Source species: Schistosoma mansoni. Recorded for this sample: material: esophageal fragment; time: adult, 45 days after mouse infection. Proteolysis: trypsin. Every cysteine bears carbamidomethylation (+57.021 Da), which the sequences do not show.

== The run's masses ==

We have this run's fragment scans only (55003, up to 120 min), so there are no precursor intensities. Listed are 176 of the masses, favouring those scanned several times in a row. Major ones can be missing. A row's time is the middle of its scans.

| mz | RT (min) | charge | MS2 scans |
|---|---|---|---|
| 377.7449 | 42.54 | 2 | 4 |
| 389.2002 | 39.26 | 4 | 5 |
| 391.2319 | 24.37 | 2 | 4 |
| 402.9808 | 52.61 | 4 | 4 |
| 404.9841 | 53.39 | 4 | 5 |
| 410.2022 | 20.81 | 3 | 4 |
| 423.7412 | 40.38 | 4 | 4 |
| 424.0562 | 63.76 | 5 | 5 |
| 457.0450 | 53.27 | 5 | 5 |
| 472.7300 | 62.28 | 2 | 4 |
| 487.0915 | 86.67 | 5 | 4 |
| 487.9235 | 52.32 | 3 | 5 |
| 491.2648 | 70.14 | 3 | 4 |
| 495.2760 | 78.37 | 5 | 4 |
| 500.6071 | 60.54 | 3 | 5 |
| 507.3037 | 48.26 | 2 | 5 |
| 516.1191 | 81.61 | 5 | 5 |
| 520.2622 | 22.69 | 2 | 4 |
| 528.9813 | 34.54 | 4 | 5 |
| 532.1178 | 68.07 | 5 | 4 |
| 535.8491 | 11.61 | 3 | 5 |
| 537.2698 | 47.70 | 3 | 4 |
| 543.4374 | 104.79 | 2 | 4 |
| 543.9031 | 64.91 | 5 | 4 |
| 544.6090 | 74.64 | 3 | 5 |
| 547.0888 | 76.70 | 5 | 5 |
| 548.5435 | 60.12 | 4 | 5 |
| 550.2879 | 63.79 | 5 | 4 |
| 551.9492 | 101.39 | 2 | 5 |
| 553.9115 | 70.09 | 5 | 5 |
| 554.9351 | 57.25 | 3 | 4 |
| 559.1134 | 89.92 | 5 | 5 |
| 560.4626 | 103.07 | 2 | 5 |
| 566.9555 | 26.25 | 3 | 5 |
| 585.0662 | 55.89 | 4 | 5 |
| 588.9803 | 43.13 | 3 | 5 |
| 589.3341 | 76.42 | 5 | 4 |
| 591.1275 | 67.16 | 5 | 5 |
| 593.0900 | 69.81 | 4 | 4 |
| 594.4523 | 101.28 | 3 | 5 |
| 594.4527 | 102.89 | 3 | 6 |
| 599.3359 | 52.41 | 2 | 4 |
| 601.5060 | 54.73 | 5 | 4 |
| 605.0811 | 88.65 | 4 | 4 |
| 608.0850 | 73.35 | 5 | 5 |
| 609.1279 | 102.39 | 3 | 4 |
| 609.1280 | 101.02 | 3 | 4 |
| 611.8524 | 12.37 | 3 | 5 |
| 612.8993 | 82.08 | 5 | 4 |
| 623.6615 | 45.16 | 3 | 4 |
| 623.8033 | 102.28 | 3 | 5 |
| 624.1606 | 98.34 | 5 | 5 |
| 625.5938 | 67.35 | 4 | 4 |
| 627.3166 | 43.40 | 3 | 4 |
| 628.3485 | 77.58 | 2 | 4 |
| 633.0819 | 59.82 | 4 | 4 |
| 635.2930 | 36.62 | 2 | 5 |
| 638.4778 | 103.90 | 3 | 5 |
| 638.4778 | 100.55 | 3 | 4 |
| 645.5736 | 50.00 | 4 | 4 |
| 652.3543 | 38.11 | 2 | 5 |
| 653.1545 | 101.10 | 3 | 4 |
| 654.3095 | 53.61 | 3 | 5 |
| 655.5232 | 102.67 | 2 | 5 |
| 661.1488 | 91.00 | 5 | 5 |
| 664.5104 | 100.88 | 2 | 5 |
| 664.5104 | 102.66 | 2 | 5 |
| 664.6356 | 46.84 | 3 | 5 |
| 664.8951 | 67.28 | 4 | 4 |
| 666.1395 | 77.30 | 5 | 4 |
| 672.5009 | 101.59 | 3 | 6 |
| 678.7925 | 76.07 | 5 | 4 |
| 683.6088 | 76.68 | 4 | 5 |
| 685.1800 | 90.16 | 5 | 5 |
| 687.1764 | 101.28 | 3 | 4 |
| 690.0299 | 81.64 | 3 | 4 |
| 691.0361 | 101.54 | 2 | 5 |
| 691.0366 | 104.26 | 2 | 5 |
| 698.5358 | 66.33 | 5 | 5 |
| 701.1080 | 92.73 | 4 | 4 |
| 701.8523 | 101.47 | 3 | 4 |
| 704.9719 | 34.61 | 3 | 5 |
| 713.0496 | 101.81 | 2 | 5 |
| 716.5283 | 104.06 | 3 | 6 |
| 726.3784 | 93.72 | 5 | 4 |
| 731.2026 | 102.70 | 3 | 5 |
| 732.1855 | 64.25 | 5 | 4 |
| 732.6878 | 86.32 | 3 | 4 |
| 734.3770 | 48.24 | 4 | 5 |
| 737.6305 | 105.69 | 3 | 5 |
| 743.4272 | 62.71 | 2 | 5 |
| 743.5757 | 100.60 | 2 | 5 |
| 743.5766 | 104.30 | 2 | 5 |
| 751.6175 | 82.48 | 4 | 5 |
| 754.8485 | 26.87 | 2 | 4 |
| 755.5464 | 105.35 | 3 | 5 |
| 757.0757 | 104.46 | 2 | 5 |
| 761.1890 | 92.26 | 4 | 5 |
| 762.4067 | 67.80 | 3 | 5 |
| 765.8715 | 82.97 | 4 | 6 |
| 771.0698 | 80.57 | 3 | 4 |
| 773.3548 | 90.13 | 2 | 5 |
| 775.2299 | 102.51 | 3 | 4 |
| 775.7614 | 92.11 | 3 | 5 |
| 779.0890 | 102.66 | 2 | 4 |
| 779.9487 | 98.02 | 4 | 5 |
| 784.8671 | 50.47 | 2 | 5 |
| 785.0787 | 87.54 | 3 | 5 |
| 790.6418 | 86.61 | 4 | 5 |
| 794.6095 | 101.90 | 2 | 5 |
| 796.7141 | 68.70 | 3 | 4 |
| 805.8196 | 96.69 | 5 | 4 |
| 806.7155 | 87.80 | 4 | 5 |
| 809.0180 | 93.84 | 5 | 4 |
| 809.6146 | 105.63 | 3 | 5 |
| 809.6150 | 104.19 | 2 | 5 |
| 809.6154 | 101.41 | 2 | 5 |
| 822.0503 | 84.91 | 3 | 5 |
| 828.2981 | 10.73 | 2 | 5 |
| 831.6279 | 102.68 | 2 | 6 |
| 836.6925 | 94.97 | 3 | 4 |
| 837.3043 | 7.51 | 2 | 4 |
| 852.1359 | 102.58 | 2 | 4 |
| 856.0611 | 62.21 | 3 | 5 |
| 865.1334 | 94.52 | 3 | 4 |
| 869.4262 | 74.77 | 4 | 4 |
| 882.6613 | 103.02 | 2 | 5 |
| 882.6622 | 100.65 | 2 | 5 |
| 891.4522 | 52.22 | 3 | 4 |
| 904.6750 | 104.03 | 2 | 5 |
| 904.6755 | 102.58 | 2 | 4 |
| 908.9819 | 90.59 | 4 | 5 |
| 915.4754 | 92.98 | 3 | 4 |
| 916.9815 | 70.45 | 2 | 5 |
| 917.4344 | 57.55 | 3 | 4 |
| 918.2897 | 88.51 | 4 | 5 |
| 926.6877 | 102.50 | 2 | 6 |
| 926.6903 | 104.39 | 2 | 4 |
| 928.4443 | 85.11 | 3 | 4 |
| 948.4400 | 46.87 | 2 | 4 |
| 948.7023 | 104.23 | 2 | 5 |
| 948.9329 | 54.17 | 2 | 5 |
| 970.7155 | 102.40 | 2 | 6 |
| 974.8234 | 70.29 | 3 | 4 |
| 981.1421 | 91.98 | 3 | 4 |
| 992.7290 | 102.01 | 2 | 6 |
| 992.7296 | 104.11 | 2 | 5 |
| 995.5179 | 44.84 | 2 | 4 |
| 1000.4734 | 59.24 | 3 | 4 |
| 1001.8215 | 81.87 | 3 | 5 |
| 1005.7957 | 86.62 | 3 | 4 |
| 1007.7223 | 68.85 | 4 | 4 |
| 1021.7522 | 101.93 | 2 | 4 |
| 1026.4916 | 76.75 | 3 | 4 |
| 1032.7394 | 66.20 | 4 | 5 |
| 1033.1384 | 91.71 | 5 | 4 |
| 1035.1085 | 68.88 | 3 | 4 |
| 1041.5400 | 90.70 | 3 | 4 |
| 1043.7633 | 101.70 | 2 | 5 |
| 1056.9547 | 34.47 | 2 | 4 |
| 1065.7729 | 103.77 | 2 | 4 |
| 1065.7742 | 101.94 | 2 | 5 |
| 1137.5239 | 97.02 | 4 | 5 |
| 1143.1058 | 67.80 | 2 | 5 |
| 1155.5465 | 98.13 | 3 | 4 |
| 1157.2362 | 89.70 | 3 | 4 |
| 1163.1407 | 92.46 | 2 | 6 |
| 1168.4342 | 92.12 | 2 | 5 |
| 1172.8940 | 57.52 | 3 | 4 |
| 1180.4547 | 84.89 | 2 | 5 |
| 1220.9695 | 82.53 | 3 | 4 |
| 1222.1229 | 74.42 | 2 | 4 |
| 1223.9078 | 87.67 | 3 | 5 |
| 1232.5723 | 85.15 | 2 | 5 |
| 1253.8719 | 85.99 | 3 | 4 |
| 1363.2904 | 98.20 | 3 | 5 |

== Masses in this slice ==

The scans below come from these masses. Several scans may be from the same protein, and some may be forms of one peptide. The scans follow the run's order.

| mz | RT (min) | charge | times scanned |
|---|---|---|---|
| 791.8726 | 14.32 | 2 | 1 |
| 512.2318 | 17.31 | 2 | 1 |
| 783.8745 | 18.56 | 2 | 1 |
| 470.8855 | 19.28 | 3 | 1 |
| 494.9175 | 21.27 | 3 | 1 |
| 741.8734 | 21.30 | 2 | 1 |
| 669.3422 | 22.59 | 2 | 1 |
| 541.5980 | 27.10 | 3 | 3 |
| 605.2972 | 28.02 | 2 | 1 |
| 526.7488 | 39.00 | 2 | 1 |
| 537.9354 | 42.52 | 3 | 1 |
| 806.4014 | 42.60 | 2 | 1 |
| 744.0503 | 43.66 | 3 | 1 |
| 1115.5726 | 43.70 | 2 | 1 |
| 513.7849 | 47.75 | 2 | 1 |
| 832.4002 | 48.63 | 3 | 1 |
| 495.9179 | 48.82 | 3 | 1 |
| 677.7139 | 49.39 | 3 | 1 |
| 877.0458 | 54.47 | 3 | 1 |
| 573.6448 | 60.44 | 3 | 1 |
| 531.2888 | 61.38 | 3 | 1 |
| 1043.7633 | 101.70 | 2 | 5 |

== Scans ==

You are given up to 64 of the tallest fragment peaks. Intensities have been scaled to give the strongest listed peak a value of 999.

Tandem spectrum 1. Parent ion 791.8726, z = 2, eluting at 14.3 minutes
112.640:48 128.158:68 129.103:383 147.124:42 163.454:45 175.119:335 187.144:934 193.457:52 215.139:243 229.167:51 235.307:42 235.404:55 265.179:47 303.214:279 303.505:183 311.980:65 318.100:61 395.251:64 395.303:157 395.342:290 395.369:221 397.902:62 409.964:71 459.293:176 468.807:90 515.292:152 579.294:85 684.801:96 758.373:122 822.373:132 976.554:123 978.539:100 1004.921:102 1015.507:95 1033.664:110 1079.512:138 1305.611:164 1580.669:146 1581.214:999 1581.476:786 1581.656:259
Match: TISSDEKQDM(+15.99)EKR (prob. 99%)
Marked peaks:
ion	m/z
y1	175.119
a2	187.144
b2	215.139
y2	303.214
y4-CH4SO	515.292
y4	579.294
y11 2+	684.801
y6-CH4SO	758.373
y6	822.373
y8	1079.512

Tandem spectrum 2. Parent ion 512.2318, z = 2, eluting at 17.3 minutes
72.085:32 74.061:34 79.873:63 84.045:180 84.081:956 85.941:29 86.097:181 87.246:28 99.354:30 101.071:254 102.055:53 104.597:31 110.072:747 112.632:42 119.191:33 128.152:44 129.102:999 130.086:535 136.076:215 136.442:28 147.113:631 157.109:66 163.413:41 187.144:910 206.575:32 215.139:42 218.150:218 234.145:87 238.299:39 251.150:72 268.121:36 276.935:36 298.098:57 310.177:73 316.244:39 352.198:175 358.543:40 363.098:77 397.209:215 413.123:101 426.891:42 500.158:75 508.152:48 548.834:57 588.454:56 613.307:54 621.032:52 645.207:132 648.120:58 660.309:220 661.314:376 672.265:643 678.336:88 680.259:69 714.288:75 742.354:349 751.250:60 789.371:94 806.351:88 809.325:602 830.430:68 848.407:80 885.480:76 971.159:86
Match: TLHCDSYK (prob. 99%)
Marked peaks:
ion	m/z
a1	74.061
immonium K-NH3	84.081
immonium L/I	86.097
immonium H	110.072
y1-H2O	129.102
y1-NH3	130.086
immonium Y	136.076
y1	147.113
a2	187.144
b2	215.139
int. LH	251.150
int. HC	298.098
y2	310.177
b3	352.198
int. CDS	363.098
y3	397.209
int. HCD	413.123
int. HCDS	500.158
y5	672.265
b6	714.288
y6	809.325

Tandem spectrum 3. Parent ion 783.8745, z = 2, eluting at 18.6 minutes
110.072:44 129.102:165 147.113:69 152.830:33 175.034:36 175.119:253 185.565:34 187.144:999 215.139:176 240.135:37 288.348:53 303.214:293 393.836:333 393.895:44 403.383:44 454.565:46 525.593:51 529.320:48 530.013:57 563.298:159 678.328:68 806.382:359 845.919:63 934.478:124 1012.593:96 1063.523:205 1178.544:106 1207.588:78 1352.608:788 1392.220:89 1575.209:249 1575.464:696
Compared with scan 1, this peptide measures about 16.00 Da lighter. Shared peaks include that scan's b2, y1 and y2. Moved by the same mass: that scan's y4 to 563.298, y6 to 806.382, y8 to 1063.523.
Match: TISSDEKQDMEKR (prob. 99%)
Marked peaks:
ion	m/z
y1	175.119
a2	187.144
b2	215.139
y2	303.214
y4	563.298
y5	678.328
y6	806.382
y7	934.478
y8	1063.523
y9	1178.544
y11	1352.608

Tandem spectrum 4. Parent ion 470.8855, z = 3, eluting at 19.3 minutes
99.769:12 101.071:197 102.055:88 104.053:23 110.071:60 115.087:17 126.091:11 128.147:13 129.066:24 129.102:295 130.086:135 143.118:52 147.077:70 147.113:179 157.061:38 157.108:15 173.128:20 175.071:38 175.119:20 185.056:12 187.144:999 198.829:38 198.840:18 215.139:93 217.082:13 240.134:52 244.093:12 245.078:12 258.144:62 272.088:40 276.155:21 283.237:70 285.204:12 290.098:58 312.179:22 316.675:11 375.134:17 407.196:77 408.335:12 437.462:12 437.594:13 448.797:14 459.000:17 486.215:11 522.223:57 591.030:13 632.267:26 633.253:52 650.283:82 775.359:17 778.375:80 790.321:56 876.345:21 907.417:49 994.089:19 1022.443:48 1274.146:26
Relative to scan 3, the neutral mass is about 156.10 Da lighter. Shared peaks include that scan's b2. Shifted by that mass: scan 3's y2 to 147.113 (y1 here), y4 to 407.196 (y3 here), y5 to 522.223 (y4 here), y6 to 650.283 (y5 here), y7 to 778.375 (y6 here).
Match: TISSDEKQDMEK (prob. 99%)
Marked peaks:
ion	m/z
immonium Q	101.071
immonium E	102.055
immonium M	104.053
y1-H2O	129.102
y1-NH3	130.086
int. SS-CO	147.077
y1	147.113
int. SS-H2O	157.061
int. SS	175.071
a2	187.144
b2	215.139
int. DE-CO	217.082
int. QD	244.093
int. DE	245.078
y2-H2O	258.144
int. SSD-H2O	272.088
y2	276.155
int. SSD	290.098
int. QDM	375.134
y3	407.196
b5-H2O	486.215
y4	522.223
y5-H2O	632.267
y5-NH3	633.253
y5	650.283
y6	778.375
y7	907.417
y8	1022.443

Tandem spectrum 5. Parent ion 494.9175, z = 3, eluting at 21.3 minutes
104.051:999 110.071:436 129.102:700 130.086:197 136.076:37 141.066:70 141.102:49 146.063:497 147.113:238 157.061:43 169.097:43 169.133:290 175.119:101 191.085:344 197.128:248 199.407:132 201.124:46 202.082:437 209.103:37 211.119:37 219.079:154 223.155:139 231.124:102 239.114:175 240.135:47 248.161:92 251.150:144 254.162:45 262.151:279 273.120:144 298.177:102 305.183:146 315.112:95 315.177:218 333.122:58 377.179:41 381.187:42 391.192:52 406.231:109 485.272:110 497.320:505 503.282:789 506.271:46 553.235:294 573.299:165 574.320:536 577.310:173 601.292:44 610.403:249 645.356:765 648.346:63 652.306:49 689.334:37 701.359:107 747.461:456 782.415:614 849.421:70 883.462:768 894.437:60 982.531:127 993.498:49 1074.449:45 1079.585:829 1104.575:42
Match: MSNAPVTHAAPTGTK (prob. 99%)
Marked peaks:
ion	m/z
immonium M	104.051
immonium H	110.071
y1-H2O	129.102
y1-NH3	130.086
int. AP-CO	141.102
y1	147.113
int. AP	169.097
int. PV-CO	169.133
a2	191.085
int. PV	197.128
int. VT	201.124
int. SN	202.082
int. HA	209.103
int. TH-CO	211.119
b2	219.079
int. TH	239.114
int. AAP	240.135
y2	248.161
int. SNA	273.120
int. PVT	298.177
y3	305.183
b3-H2O	315.112
b3	333.122
int. THAA	381.187
y4	406.231
y5-H2O	485.272
y5	503.282
int. PVTHA	506.271
y6	574.320
int. PVTHAA	577.310
y7	645.356
y8	782.415
y9	883.462
y10	982.531
y11	1079.585

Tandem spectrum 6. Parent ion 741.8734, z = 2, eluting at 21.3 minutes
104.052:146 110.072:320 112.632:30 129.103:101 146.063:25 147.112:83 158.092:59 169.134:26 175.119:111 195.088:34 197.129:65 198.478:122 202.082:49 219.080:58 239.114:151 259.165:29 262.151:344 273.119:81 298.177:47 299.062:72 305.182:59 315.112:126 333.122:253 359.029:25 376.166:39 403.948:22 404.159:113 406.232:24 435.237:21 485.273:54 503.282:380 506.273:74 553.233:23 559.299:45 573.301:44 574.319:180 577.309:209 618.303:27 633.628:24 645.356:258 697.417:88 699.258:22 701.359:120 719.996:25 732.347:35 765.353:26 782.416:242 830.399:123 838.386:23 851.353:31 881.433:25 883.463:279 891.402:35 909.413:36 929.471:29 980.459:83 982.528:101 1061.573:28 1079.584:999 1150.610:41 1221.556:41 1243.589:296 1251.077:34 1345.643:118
Same neutral mass as scan 5, in a different charge state and at about the same time. Shared peaks include scan 5's y4, y5, y6, y7, y8, y9, y10 and y11.
Match: MSNAPVTHAAPTGTK (prob. 99%)
Marked peaks:
ion	m/z
immonium M	104.052
immonium H	110.072
y1-H2O	129.103
y1	147.112
int. PV-CO	169.134
int. PV	197.129
int. SN	202.082
b2	219.080
int. TH	239.114
int. SNA	273.119
int. PVT	298.177
y3	305.182
b3-H2O	315.112
b3	333.122
a4	376.166
b4	404.159
y4	406.232
int. PVTH	435.237
y5-H2O	485.273
y5	503.282
int. PVTHA	506.273
y6	574.319
int. PVTHAA	577.309
y7	645.356
y8	782.416
b8	838.386
y9	883.463
b10	980.459
y10	982.528
y11-H2O	1061.573
y11	1079.584
y12	1150.610

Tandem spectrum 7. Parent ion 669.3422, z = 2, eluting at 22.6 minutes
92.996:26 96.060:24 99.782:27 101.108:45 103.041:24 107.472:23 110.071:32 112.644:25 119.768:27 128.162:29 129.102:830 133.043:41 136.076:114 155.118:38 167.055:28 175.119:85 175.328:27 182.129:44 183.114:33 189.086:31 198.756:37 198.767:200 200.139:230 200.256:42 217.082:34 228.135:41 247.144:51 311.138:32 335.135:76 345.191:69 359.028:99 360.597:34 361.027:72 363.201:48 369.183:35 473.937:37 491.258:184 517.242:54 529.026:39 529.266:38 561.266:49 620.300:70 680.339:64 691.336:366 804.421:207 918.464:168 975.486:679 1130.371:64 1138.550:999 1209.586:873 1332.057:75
Match: KAYGNLAEQSTR (prob. 99%)
Marked peaks:
ion	m/z
a1	101.108
immonium Y	136.076
y1	175.119
b2-H2O	182.129
b2-NH3	183.114
int. ST	189.086
b2	200.139
int. NL	228.135
int. YGN	335.135
b3-H2O	345.191
b3	363.201
y4	491.258
b5-NH3	517.242
y10-NH3 2+	561.266
y5	620.300
y6	691.336
y7	804.421
y8	918.464
b9	975.486
y10	1138.550
y11	1209.586

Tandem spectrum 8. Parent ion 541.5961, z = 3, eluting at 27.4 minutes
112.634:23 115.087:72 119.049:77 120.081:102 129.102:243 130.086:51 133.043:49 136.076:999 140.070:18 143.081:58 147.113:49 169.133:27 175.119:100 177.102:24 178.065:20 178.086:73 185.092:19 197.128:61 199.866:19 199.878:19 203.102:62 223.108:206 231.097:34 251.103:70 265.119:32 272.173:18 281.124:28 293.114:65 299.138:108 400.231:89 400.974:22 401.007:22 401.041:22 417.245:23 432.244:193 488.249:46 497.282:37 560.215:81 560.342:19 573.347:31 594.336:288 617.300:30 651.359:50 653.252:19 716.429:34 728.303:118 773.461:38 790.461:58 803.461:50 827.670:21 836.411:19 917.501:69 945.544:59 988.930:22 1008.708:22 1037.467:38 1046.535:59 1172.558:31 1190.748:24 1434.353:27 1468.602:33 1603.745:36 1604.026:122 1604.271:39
Match: YSYYENSGVKPSTK (prob. 99%)
Marked peaks:
ion	m/z
y1-H2O	129.102
y1-NH3	130.086
immonium Y	136.076
y1	147.113
a2	223.108
b2	251.103
y4	432.244
y5	560.342
y7	716.429
y8	803.461
y9	917.501
y10	1046.535

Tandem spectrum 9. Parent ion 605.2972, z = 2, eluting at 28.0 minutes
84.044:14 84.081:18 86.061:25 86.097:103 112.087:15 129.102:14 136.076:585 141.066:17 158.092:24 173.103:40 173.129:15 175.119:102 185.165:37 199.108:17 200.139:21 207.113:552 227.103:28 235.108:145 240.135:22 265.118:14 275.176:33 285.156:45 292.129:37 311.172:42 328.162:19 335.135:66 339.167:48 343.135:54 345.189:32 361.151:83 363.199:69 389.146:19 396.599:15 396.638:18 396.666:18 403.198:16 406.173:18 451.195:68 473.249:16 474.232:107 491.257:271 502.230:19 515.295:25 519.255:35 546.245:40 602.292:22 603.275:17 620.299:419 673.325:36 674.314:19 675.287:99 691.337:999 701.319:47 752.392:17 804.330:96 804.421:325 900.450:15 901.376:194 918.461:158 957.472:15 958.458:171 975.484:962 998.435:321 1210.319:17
Compared with scan 7, this peptide measures about 128.09 Da lighter. Shared peaks include that scan's y1, y4, y5, y6, y7 and y8. Moved by the same mass: scan 7's b3 to 235.108 (b2 here).
Match: AYGNLAEQSTR (prob. 99%)
Marked peaks:
ion	m/z
immonium E-H2O	84.044
immonium L/I	86.097
immonium R-NH3	112.087
immonium Y	136.076
y1-NH3	158.092
y1	175.119
a2	207.113
b2	235.108
int. GNL	285.156
b3	292.129
int. YGN	335.135
y3-H2O	345.189
y3	363.199
b4-NH3	389.146
b4	406.173
y4-H2O	473.249
y4-NH3	474.232
y4	491.257
b5-NH3	502.230
b5	519.255
y5-H2O	602.292
y5-NH3	603.275
y5	620.299
y6-H2O	673.325
y6-NH3	674.314
y6	691.337
b7-H2O	701.319
y7	804.421
y8-H2O	900.450
y8	918.461
y9-H2O	957.472
y9-NH3	958.458
y9	975.484
Another precursor seems to contribute: VIPPEEGGCPR [z=2] - y5 546.245, y6 675.287, y7 804.330, y9 998.435

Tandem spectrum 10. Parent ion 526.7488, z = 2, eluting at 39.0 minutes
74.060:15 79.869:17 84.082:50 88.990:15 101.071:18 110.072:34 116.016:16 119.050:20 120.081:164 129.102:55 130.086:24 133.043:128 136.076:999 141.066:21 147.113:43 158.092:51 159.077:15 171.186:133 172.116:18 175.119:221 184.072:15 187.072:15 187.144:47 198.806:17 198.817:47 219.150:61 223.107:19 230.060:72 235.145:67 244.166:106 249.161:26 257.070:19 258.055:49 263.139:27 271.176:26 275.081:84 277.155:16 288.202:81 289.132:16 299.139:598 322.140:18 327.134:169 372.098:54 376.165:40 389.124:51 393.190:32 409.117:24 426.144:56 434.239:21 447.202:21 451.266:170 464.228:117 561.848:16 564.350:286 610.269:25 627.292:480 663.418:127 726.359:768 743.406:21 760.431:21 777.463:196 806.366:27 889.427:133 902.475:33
Match: YYVYASMR (prob. 99%)
Marked peaks:
ion	m/z
immonium Y	136.076
int. AS-H2O	141.066
y1-NH3	158.092
int. AS	159.077
y1	175.119
int. YV-CO	235.145
int. YV	263.139
y2-NH3	289.132
a2	299.139
int. YAS	322.140
b2	327.134
y3-NH3	376.165
y3	393.190
y4-NH3	447.202
y4	464.228
y5-NH3	610.269
y5	627.292
y6	726.359
y7	889.427

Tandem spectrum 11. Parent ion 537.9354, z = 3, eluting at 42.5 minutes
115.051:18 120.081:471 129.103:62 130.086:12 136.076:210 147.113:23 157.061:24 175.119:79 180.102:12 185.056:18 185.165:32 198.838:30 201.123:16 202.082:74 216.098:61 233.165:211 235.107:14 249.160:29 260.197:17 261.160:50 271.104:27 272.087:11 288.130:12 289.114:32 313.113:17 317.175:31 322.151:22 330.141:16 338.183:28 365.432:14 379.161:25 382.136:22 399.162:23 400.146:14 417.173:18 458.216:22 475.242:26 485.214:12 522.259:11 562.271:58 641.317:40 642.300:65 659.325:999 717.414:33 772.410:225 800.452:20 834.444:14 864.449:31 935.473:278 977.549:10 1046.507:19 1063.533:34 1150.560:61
Match: LFSNSQYLPSHYR (prob. 99%)
Marked peaks:
ion	m/z
immonium F	120.081
immonium Y	136.076
y1	175.119
int. SN	202.082
int. SQ	216.098
a2	233.165
int. FS	235.107
b2	261.160
int. SNS-H2O	271.104
int. SNS	289.114
int. PSH	322.151
int. NSQ	330.141
y2	338.183
int. SQY	379.161
int. SNSQ	417.173
y3-NH3	458.216
y3	475.242
int. PSHY	485.214
y4	562.271
y5-H2O	641.317
y5-NH3	642.300
y5	659.325
y6	772.410
y7	935.473
y8-NH3	1046.507
y8	1063.533
y9	1150.560

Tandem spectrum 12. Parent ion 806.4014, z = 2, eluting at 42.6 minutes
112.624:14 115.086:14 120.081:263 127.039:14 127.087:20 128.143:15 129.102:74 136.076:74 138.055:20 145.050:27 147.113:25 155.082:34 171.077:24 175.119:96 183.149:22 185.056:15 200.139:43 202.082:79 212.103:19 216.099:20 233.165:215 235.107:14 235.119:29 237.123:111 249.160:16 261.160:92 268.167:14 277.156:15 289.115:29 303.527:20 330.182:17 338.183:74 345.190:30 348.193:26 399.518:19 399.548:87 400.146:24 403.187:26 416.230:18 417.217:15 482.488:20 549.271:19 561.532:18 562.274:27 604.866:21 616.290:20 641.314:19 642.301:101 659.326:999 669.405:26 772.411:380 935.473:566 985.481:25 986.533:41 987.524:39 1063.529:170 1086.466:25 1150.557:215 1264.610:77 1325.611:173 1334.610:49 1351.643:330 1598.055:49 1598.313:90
Same neutral mass as scan 11, in a different charge state and at about the same time. The peaks in common include that scan's y1, y2, y4, y5, y6, y7, y8 and y9.
Match: LFSNSQYLPSHYR (prob. 99%)
Marked peaks:
ion	m/z
immonium F	120.081
immonium Y	136.076
y1	175.119
int. SN	202.082
int. SQ	216.099
a2	233.165
int. FS	235.107
int. YL-CO	249.160
b2	261.160
int. YL	277.156
int. SNS	289.115
b3-H2O	330.182
y2	338.183
b3	348.193
b5	549.271
y4	562.274
y5-H2O	641.314
y5-NH3	642.301
y5	659.326
y6	772.411
y7	935.473
y8	1063.529
y9	1150.557
y10	1264.610
y11-NH3	1334.610
y11	1351.643

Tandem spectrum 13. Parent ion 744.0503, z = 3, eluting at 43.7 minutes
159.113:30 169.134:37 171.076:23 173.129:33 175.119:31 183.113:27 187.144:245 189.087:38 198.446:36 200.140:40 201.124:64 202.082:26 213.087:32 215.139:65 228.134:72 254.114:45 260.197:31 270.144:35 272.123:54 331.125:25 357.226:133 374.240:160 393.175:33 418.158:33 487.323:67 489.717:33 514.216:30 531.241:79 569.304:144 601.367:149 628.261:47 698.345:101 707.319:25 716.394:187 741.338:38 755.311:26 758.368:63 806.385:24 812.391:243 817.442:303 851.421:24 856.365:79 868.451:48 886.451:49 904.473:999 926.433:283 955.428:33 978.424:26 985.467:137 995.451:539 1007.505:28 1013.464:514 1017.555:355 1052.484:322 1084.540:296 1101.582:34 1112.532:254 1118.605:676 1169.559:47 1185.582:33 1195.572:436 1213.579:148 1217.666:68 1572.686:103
Match: LSRPDENNSVTISTDNLNIK (prob. 99%)
Marked peaks:
ion	m/z
a2	173.129
b2-H2O	183.113
int. TI-CO	187.144
int. NL-CO	200.140
b2	201.124
int. NS	202.082
int. PD	213.087
int. TI	215.139
int. NL	228.134
y2	260.197
int. TDN	331.125
b3	357.226
y3	374.240
int. STDN	418.158
y4	487.323
b5	569.304
y5	601.367
b6	698.345
y6	716.394
b15-H2O 2+	806.385
b7	812.391
y7	817.442
y8	904.473
b8	926.433
a9	985.467
b9-H2O	995.451
b9	1013.464
y9	1017.555
a10	1084.540
y10-NH3	1101.582
b10	1112.532
y10	1118.605
a11	1185.582
b11-H2O	1195.572
b11	1213.579
y11	1217.666
Another precursor seems to contribute: STTFPVTYAEGCR [z=2] - y1 175.119, b2 189.087, y6 755.311, y7 856.365, y8 955.428, y9 1052.484

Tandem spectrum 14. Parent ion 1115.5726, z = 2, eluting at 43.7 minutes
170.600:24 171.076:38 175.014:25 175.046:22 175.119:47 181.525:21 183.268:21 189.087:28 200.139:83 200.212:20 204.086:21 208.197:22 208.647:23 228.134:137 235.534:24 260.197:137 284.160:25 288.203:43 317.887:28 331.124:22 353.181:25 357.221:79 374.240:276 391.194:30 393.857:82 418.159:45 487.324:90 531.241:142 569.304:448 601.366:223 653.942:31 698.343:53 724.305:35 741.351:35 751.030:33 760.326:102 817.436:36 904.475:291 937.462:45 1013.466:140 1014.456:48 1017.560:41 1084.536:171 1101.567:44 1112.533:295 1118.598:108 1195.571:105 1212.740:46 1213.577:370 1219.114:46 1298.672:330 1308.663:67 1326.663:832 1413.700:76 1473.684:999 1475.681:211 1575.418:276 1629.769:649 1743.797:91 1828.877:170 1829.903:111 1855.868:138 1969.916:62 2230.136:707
The same neutral mass as scan 13, at another charge and at about the same time. Recurring here: that scan's y2, y3, y4, y5, y7, y8, y9 and y10.
Match: LSRPDENNSVTISTDNLNIK (prob. 99%)
Marked peaks:
ion	m/z
int. ST-H2O	171.076
int. ST	189.087
int. NL-CO	200.139
int. NL	228.134
y2	260.197
int. TDN	331.124
b3	357.221
y3	374.240
int. STDN	418.159
y4	487.324
b5	569.304
y5	601.366
b6	698.343
y7	817.436
y8	904.475
y17 2+	937.462
b9	1013.466
y9	1017.560
a10	1084.536
y10-NH3	1101.567
b10	1112.533
y10	1118.598
b11-H2O	1195.571
b11	1213.577
a12	1298.672
b12-H2O	1308.663
b12	1326.663
b13	1413.700
b15	1629.769
b16	1743.797
precursor	2230.136

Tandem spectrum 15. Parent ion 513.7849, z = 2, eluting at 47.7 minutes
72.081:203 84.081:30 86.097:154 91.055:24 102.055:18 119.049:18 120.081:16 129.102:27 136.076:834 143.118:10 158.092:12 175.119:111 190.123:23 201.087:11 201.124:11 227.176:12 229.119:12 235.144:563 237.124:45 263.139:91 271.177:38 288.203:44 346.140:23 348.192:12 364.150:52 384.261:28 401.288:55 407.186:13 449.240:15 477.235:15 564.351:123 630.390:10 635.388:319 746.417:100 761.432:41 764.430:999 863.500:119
Match: YVEAYLLR (prob. 99%)
Marked peaks:
ion	m/z
immonium V	72.081
immonium L/I	86.097
immonium E	102.055
immonium Y	136.076
y1-NH3	158.092
y1	175.119
int. EA	201.087
int. VE-CO	201.124
int. LL	227.176
int. VE	229.119
a2	235.144
b2	263.139
y2-NH3	271.177
y2	288.203
int. EAY-H2O	346.140
int. AYL	348.192
int. EAY	364.150
y3-NH3	384.261
y3	401.288
int. EAYL	477.235
y4	564.351
y5	635.388
y6-H2O	746.417
y6	764.430
y7	863.500

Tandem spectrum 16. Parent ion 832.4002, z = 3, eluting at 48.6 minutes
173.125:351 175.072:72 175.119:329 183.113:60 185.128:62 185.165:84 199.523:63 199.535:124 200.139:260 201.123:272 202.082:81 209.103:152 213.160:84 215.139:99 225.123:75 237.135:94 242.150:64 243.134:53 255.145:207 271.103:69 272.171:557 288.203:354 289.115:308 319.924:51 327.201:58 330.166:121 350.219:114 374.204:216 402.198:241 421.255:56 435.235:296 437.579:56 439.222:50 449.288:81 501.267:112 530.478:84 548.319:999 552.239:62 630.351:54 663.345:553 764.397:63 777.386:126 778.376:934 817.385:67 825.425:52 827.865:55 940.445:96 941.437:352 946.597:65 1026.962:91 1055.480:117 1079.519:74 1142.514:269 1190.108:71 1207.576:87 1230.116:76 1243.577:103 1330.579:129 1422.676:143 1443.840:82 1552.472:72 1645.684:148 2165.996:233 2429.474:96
Match: SSNIVIVHAEDSTSNYN(+0.98)DIYPR (prob. 85%); or anything else (prob. 15%)
Marked peaks:
ion	m/z
b2	175.072
y1	175.119
int. IV-CO	185.165
int. SN	202.082
int. HA	209.103
int. IV	213.160
int. VH	237.135
y2-NH3	255.145
b3-H2O	271.103
y2	272.171
b3	289.115
int. NIV	327.201
int. IVH	350.219
a4	374.204
b4	402.198
int. IVHA	421.255
y3	435.235
int. VIVH	449.288
b5	501.267
y4	548.319
y5	663.345
y6	778.376
y7	941.437
y8	1055.480
y9	1142.514
b14-H2O	1422.676
y14	1645.684

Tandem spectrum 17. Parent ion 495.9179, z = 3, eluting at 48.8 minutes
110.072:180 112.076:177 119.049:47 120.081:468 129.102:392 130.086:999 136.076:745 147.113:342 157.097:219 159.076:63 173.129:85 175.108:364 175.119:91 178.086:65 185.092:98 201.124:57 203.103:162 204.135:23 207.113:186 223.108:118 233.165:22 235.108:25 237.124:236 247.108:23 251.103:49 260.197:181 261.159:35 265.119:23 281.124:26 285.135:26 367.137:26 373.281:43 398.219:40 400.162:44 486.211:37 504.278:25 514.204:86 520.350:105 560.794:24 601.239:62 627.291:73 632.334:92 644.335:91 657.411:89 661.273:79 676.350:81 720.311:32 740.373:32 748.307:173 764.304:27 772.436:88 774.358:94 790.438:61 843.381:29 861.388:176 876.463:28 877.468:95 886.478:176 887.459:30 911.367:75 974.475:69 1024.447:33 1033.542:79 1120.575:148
Match: TTYSFNDHFIIK (prob. 99%)
Marked peaks:
ion	m/z
immonium H	110.072
immonium F	120.081
y1-H2O	129.102
y1-NH3	130.086
immonium Y	136.076
y1	147.113
a2	175.108
b2-H2O	185.092
b2	203.103
int. SF-CO	207.113
int. YS-CO	223.108
int. FI-CO	233.165
int. SF	235.108
int. TY-CO	237.124
int. TY-H2O	247.108
int. YS	251.103
y2	260.197
int. FI	261.159
int. TY	265.119
int. HF	285.135
int. NDH	367.137
y3	373.281
int. HFI	398.219
int. DHF	400.162
int. FNDH	514.204
y4	520.350
y9 2+	560.794
y5	657.411
y6	772.436
y7	886.478
y8	1033.542
y9	1120.575

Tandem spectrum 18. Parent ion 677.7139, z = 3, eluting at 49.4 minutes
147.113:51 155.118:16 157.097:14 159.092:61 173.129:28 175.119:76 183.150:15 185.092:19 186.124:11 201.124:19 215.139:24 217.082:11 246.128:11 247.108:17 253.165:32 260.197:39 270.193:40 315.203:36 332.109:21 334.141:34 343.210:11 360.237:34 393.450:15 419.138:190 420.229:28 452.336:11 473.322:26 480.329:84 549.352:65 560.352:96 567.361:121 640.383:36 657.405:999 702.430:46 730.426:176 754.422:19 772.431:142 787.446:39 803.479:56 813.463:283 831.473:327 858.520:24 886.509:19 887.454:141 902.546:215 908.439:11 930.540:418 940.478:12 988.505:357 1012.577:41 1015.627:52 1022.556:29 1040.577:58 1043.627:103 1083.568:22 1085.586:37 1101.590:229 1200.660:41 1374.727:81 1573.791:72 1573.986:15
Match: RIPISYTVLTDDPSLGKR (prob. 99%)
Marked peaks:
ion	m/z
int. PS-CO	157.097
int. IS-CO	173.129
y1	175.119
int. PS	185.092
int. GK	186.124
int. IS	201.124
int. LT	215.139
int. TD	217.082
b2-NH3	253.165
b2	270.193
int. TDD	332.109
y3-NH3	343.210
y3	360.237
a4	452.336
y4	473.322
b4	480.329
b5-H2O	549.352
y5	560.352
b5	567.361
y6-NH3	640.383
y6	657.405
a6	702.430
b6	730.426
y7-H2O	754.422
y7	772.431
a7	803.479
b7-H2O	813.463
b7	831.473
y8	887.454
a8	902.546
b8	930.540
y9	988.505
a9	1015.627
b9	1043.627
y10	1101.590
y11	1200.660
b12	1374.727

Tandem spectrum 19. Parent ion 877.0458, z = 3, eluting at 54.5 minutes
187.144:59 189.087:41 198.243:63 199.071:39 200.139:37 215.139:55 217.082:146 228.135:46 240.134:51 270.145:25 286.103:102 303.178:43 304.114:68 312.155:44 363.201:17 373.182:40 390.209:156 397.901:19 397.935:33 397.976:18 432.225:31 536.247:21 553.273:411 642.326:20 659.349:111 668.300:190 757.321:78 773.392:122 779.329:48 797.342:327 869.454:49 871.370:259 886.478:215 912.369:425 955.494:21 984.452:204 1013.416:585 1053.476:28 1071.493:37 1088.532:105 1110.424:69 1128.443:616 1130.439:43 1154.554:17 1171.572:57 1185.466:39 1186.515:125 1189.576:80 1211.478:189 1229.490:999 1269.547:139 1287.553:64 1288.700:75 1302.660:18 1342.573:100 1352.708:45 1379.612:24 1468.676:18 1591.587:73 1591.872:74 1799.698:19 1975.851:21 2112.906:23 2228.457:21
Match: KAYS(+79.97)NINLSDTLTDTDEDYSQR (prob. 98%)
Marked peaks:
ion	m/z
int. TL-CO	187.144
int. DT-CO	189.087
int. DT-H2O	199.071
b2	200.139
int. TL	215.139
int. DT	217.082
int. NI	228.135
int. SDT-H2O	286.103
y2	303.178
int. SDT	304.114
b3	363.201
y3-NH3	373.182
y3	390.209
b4-H3PO4	432.225
b9 2+	536.247
y4	553.273
b6-H3PO4	659.349
y5	668.300
b6	757.321
b7-H3PO4	773.392
y6-H2O	779.329
y6	797.342
b7	871.370
b8-H3PO4	886.478
y7	912.369
b8	984.452
y8	1013.416
b9-H2O	1053.476
b9	1071.493
b10-H3PO4	1088.532
y9-H2O	1110.424
y9	1128.443
b10	1186.515
b11-H3PO4	1189.576
y10-H2O	1211.478
y10	1229.490
b11-H2O	1269.547
b11	1287.553
b12-H3PO4	1302.660
y11	1342.573

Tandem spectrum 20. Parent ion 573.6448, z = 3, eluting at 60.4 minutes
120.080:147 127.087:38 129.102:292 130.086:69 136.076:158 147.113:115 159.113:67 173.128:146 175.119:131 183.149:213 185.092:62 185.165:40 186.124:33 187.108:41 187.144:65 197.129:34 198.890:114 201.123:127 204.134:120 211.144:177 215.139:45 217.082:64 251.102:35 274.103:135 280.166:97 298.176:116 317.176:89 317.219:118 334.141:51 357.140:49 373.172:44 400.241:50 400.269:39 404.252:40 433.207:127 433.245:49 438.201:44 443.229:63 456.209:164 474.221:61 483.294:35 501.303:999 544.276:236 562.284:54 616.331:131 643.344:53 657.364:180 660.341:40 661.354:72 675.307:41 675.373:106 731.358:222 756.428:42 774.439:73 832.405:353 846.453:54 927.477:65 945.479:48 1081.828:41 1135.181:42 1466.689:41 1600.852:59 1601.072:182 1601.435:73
Match: IPISYTVLTDDPSLGK (prob. 95%)
Marked peaks:
ion	m/z
y1-H2O	129.102
y1-NH3	130.086
immonium Y	136.076
y1	147.113
y3 2+	159.113
int. IS-CO	173.128
a2	183.149
int. PS	185.092
y2-H2O	186.124
y2-NH3	187.108
int. LT-CO	187.144
int. LT-H2O	197.129
int. IS	201.123
y2	204.134
b2	211.144
int. LT	215.139
int. TD	217.082
int. SY	251.102
int. PIS-H2O	280.166
int. PIS	298.176
y3	317.219
y4	404.252
y5-H2O	483.294
y5	501.303
int. PISYT	562.284
y6	616.331
b6-H2O	657.364
int. PISYTV	661.354
b6	675.373
y7	731.358
b7-H2O	756.428
b7	774.439
y8	832.405
y9-H2O	927.477

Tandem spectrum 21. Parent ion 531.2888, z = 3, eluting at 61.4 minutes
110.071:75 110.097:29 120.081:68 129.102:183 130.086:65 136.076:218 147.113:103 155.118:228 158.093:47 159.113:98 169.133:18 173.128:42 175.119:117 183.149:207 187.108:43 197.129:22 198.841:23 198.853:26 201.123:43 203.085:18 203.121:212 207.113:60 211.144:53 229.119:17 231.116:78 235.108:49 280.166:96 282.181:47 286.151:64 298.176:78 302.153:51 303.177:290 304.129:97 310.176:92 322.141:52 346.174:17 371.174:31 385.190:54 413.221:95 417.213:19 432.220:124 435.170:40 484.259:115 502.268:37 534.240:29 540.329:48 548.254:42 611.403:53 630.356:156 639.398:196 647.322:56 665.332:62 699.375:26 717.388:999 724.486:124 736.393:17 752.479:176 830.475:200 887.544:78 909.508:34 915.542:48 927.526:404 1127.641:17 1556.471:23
Match: VMAYSLPISVVEQR (prob. 99%)
Marked peaks:
ion	m/z
immonium Y	136.076
y1-NH3	158.093
int. SV-CO	159.113
int. SL-CO	173.128
y1	175.119
int. LP-CO	183.149
int. SV	187.108
int. SL	201.123
int. MA	203.085
a2	203.121
int. AY-CO	207.113
int. LP	211.144
int. VE	229.119
b2	231.116
int. AY	235.108
int. SLP-H2O	280.166
y2-NH3	286.151
int. SLP	298.176
b3	302.153
y2	303.177
int. AYS-H2O	304.129
int. AYS	322.141
y3	432.220
b5-H2O	534.240
y5	630.356
b6-H2O	647.322
b6	665.332
y6-H2O	699.375
y6	717.388
y7	830.475
y8-H2O	909.508
y8	927.526
y10	1127.641

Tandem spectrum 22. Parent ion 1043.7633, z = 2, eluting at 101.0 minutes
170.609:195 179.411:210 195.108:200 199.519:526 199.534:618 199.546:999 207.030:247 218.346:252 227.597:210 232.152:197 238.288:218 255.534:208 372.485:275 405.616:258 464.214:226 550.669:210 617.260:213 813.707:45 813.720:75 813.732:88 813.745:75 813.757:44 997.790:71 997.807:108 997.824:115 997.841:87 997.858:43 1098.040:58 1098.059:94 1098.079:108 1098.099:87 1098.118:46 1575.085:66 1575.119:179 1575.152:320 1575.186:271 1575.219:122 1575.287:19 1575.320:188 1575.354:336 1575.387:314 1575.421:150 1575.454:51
Match: no confident match

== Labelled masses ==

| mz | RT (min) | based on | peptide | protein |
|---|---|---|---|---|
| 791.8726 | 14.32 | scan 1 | TISSDEKQDM(+15.99)EKR | Arrestin_C domain-containing protein (A0A3Q0KKE8) |
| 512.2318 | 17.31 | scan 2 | TLHCDSYK | Arrestin_C domain-containing protein (A0A3Q0KKE8) |
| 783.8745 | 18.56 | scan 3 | TISSDEKQDMEKR | Arrestin_C domain-containing protein (A0A3Q0KKE8) |
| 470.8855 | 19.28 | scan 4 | TISSDEKQDMEK | Arrestin_C domain-containing protein (A0A3Q0KKE8) |
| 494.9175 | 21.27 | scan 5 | MSNAPVTHAAPTGTK | Arrestin_C domain-containing protein (A0A3Q0KKE8) |
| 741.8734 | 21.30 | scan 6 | MSNAPVTHAAPTGTK | Arrestin_C domain-containing protein (A0A3Q0KKE8) |
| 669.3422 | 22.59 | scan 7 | KAYGNLAEQSTR | Arrestin_C domain-containing protein (A0A3Q0KKE8) |
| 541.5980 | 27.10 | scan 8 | YSYYENSGVKPSTK | Arrestin_C domain-containing protein (A0A3Q0KKE8) |
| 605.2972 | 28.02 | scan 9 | AYGNLAEQSTR | Arrestin_C domain-containing protein (A0A3Q0KKE8) |
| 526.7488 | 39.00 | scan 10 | YYVYASMR | Arrestin_C domain-containing protein (A0A3Q0KKE8) |
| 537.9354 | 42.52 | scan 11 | LFSNSQYLPSHYR | Arrestin_C domain-containing protein (A0A3Q0KKE8) |
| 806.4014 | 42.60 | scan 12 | LFSNSQYLPSHYR | Arrestin_C domain-containing protein (A0A3Q0KKE8) |
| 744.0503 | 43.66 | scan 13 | LSRPDENNSVTISTDNLNIK | Arrestin_C domain-containing protein (A0A3Q0KKE8) |
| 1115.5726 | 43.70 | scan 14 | LSRPDENNSVTISTDNLNIK | Arrestin_C domain-containing protein (A0A3Q0KKE8) |
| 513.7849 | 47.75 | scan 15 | YVEAYLLR | Arrestin_C domain-containing protein (A0A3Q0KKE8) |
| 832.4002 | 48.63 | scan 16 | SSNIVIVHAEDSTSNYN(+0.98)DIYPR | Arrestin_C domain-containing protein (A0A3Q0KKE8) |
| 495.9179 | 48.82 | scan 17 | TTYSFNDHFIIK | Arrestin_C domain-containing protein (A0A3Q0KKE8) |
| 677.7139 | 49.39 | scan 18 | RIPISYTVLTDDPSLGKR | Arrestin_C domain-containing protein (A0A3Q0KKE8) |
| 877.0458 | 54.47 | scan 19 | KAYS(+79.97)NINLSDTLTDTDEDYSQR | Arrestin_C domain-containing protein (A0A3Q0KKE8) |
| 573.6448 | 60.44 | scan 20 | IPISYTVLTDDPSLGK | Arrestin_C domain-containing protein (A0A3Q0KKE8) |
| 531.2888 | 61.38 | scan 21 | VMAYSLPISVVEQR | Arrestin_C domain-containing protein (A0A3Q0KKE8) |
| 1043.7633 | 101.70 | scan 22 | unassigned | - |

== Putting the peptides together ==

- Scans 1, 2, 3, 4, 5, 6, 7, 8, 9, 10, 11, 12, 13, 14, 15, 16, 17, 18, 19, 20 and 21: 17 peptides of Arrestin_C domain-containing protein (A0A3Q0KKE8). These scans cover residues 33-66, 70-83, 246-267, 321-347, 418-447, 523-550, 610-617, 672-684, 702-709 and 755-768 of its 800 residues.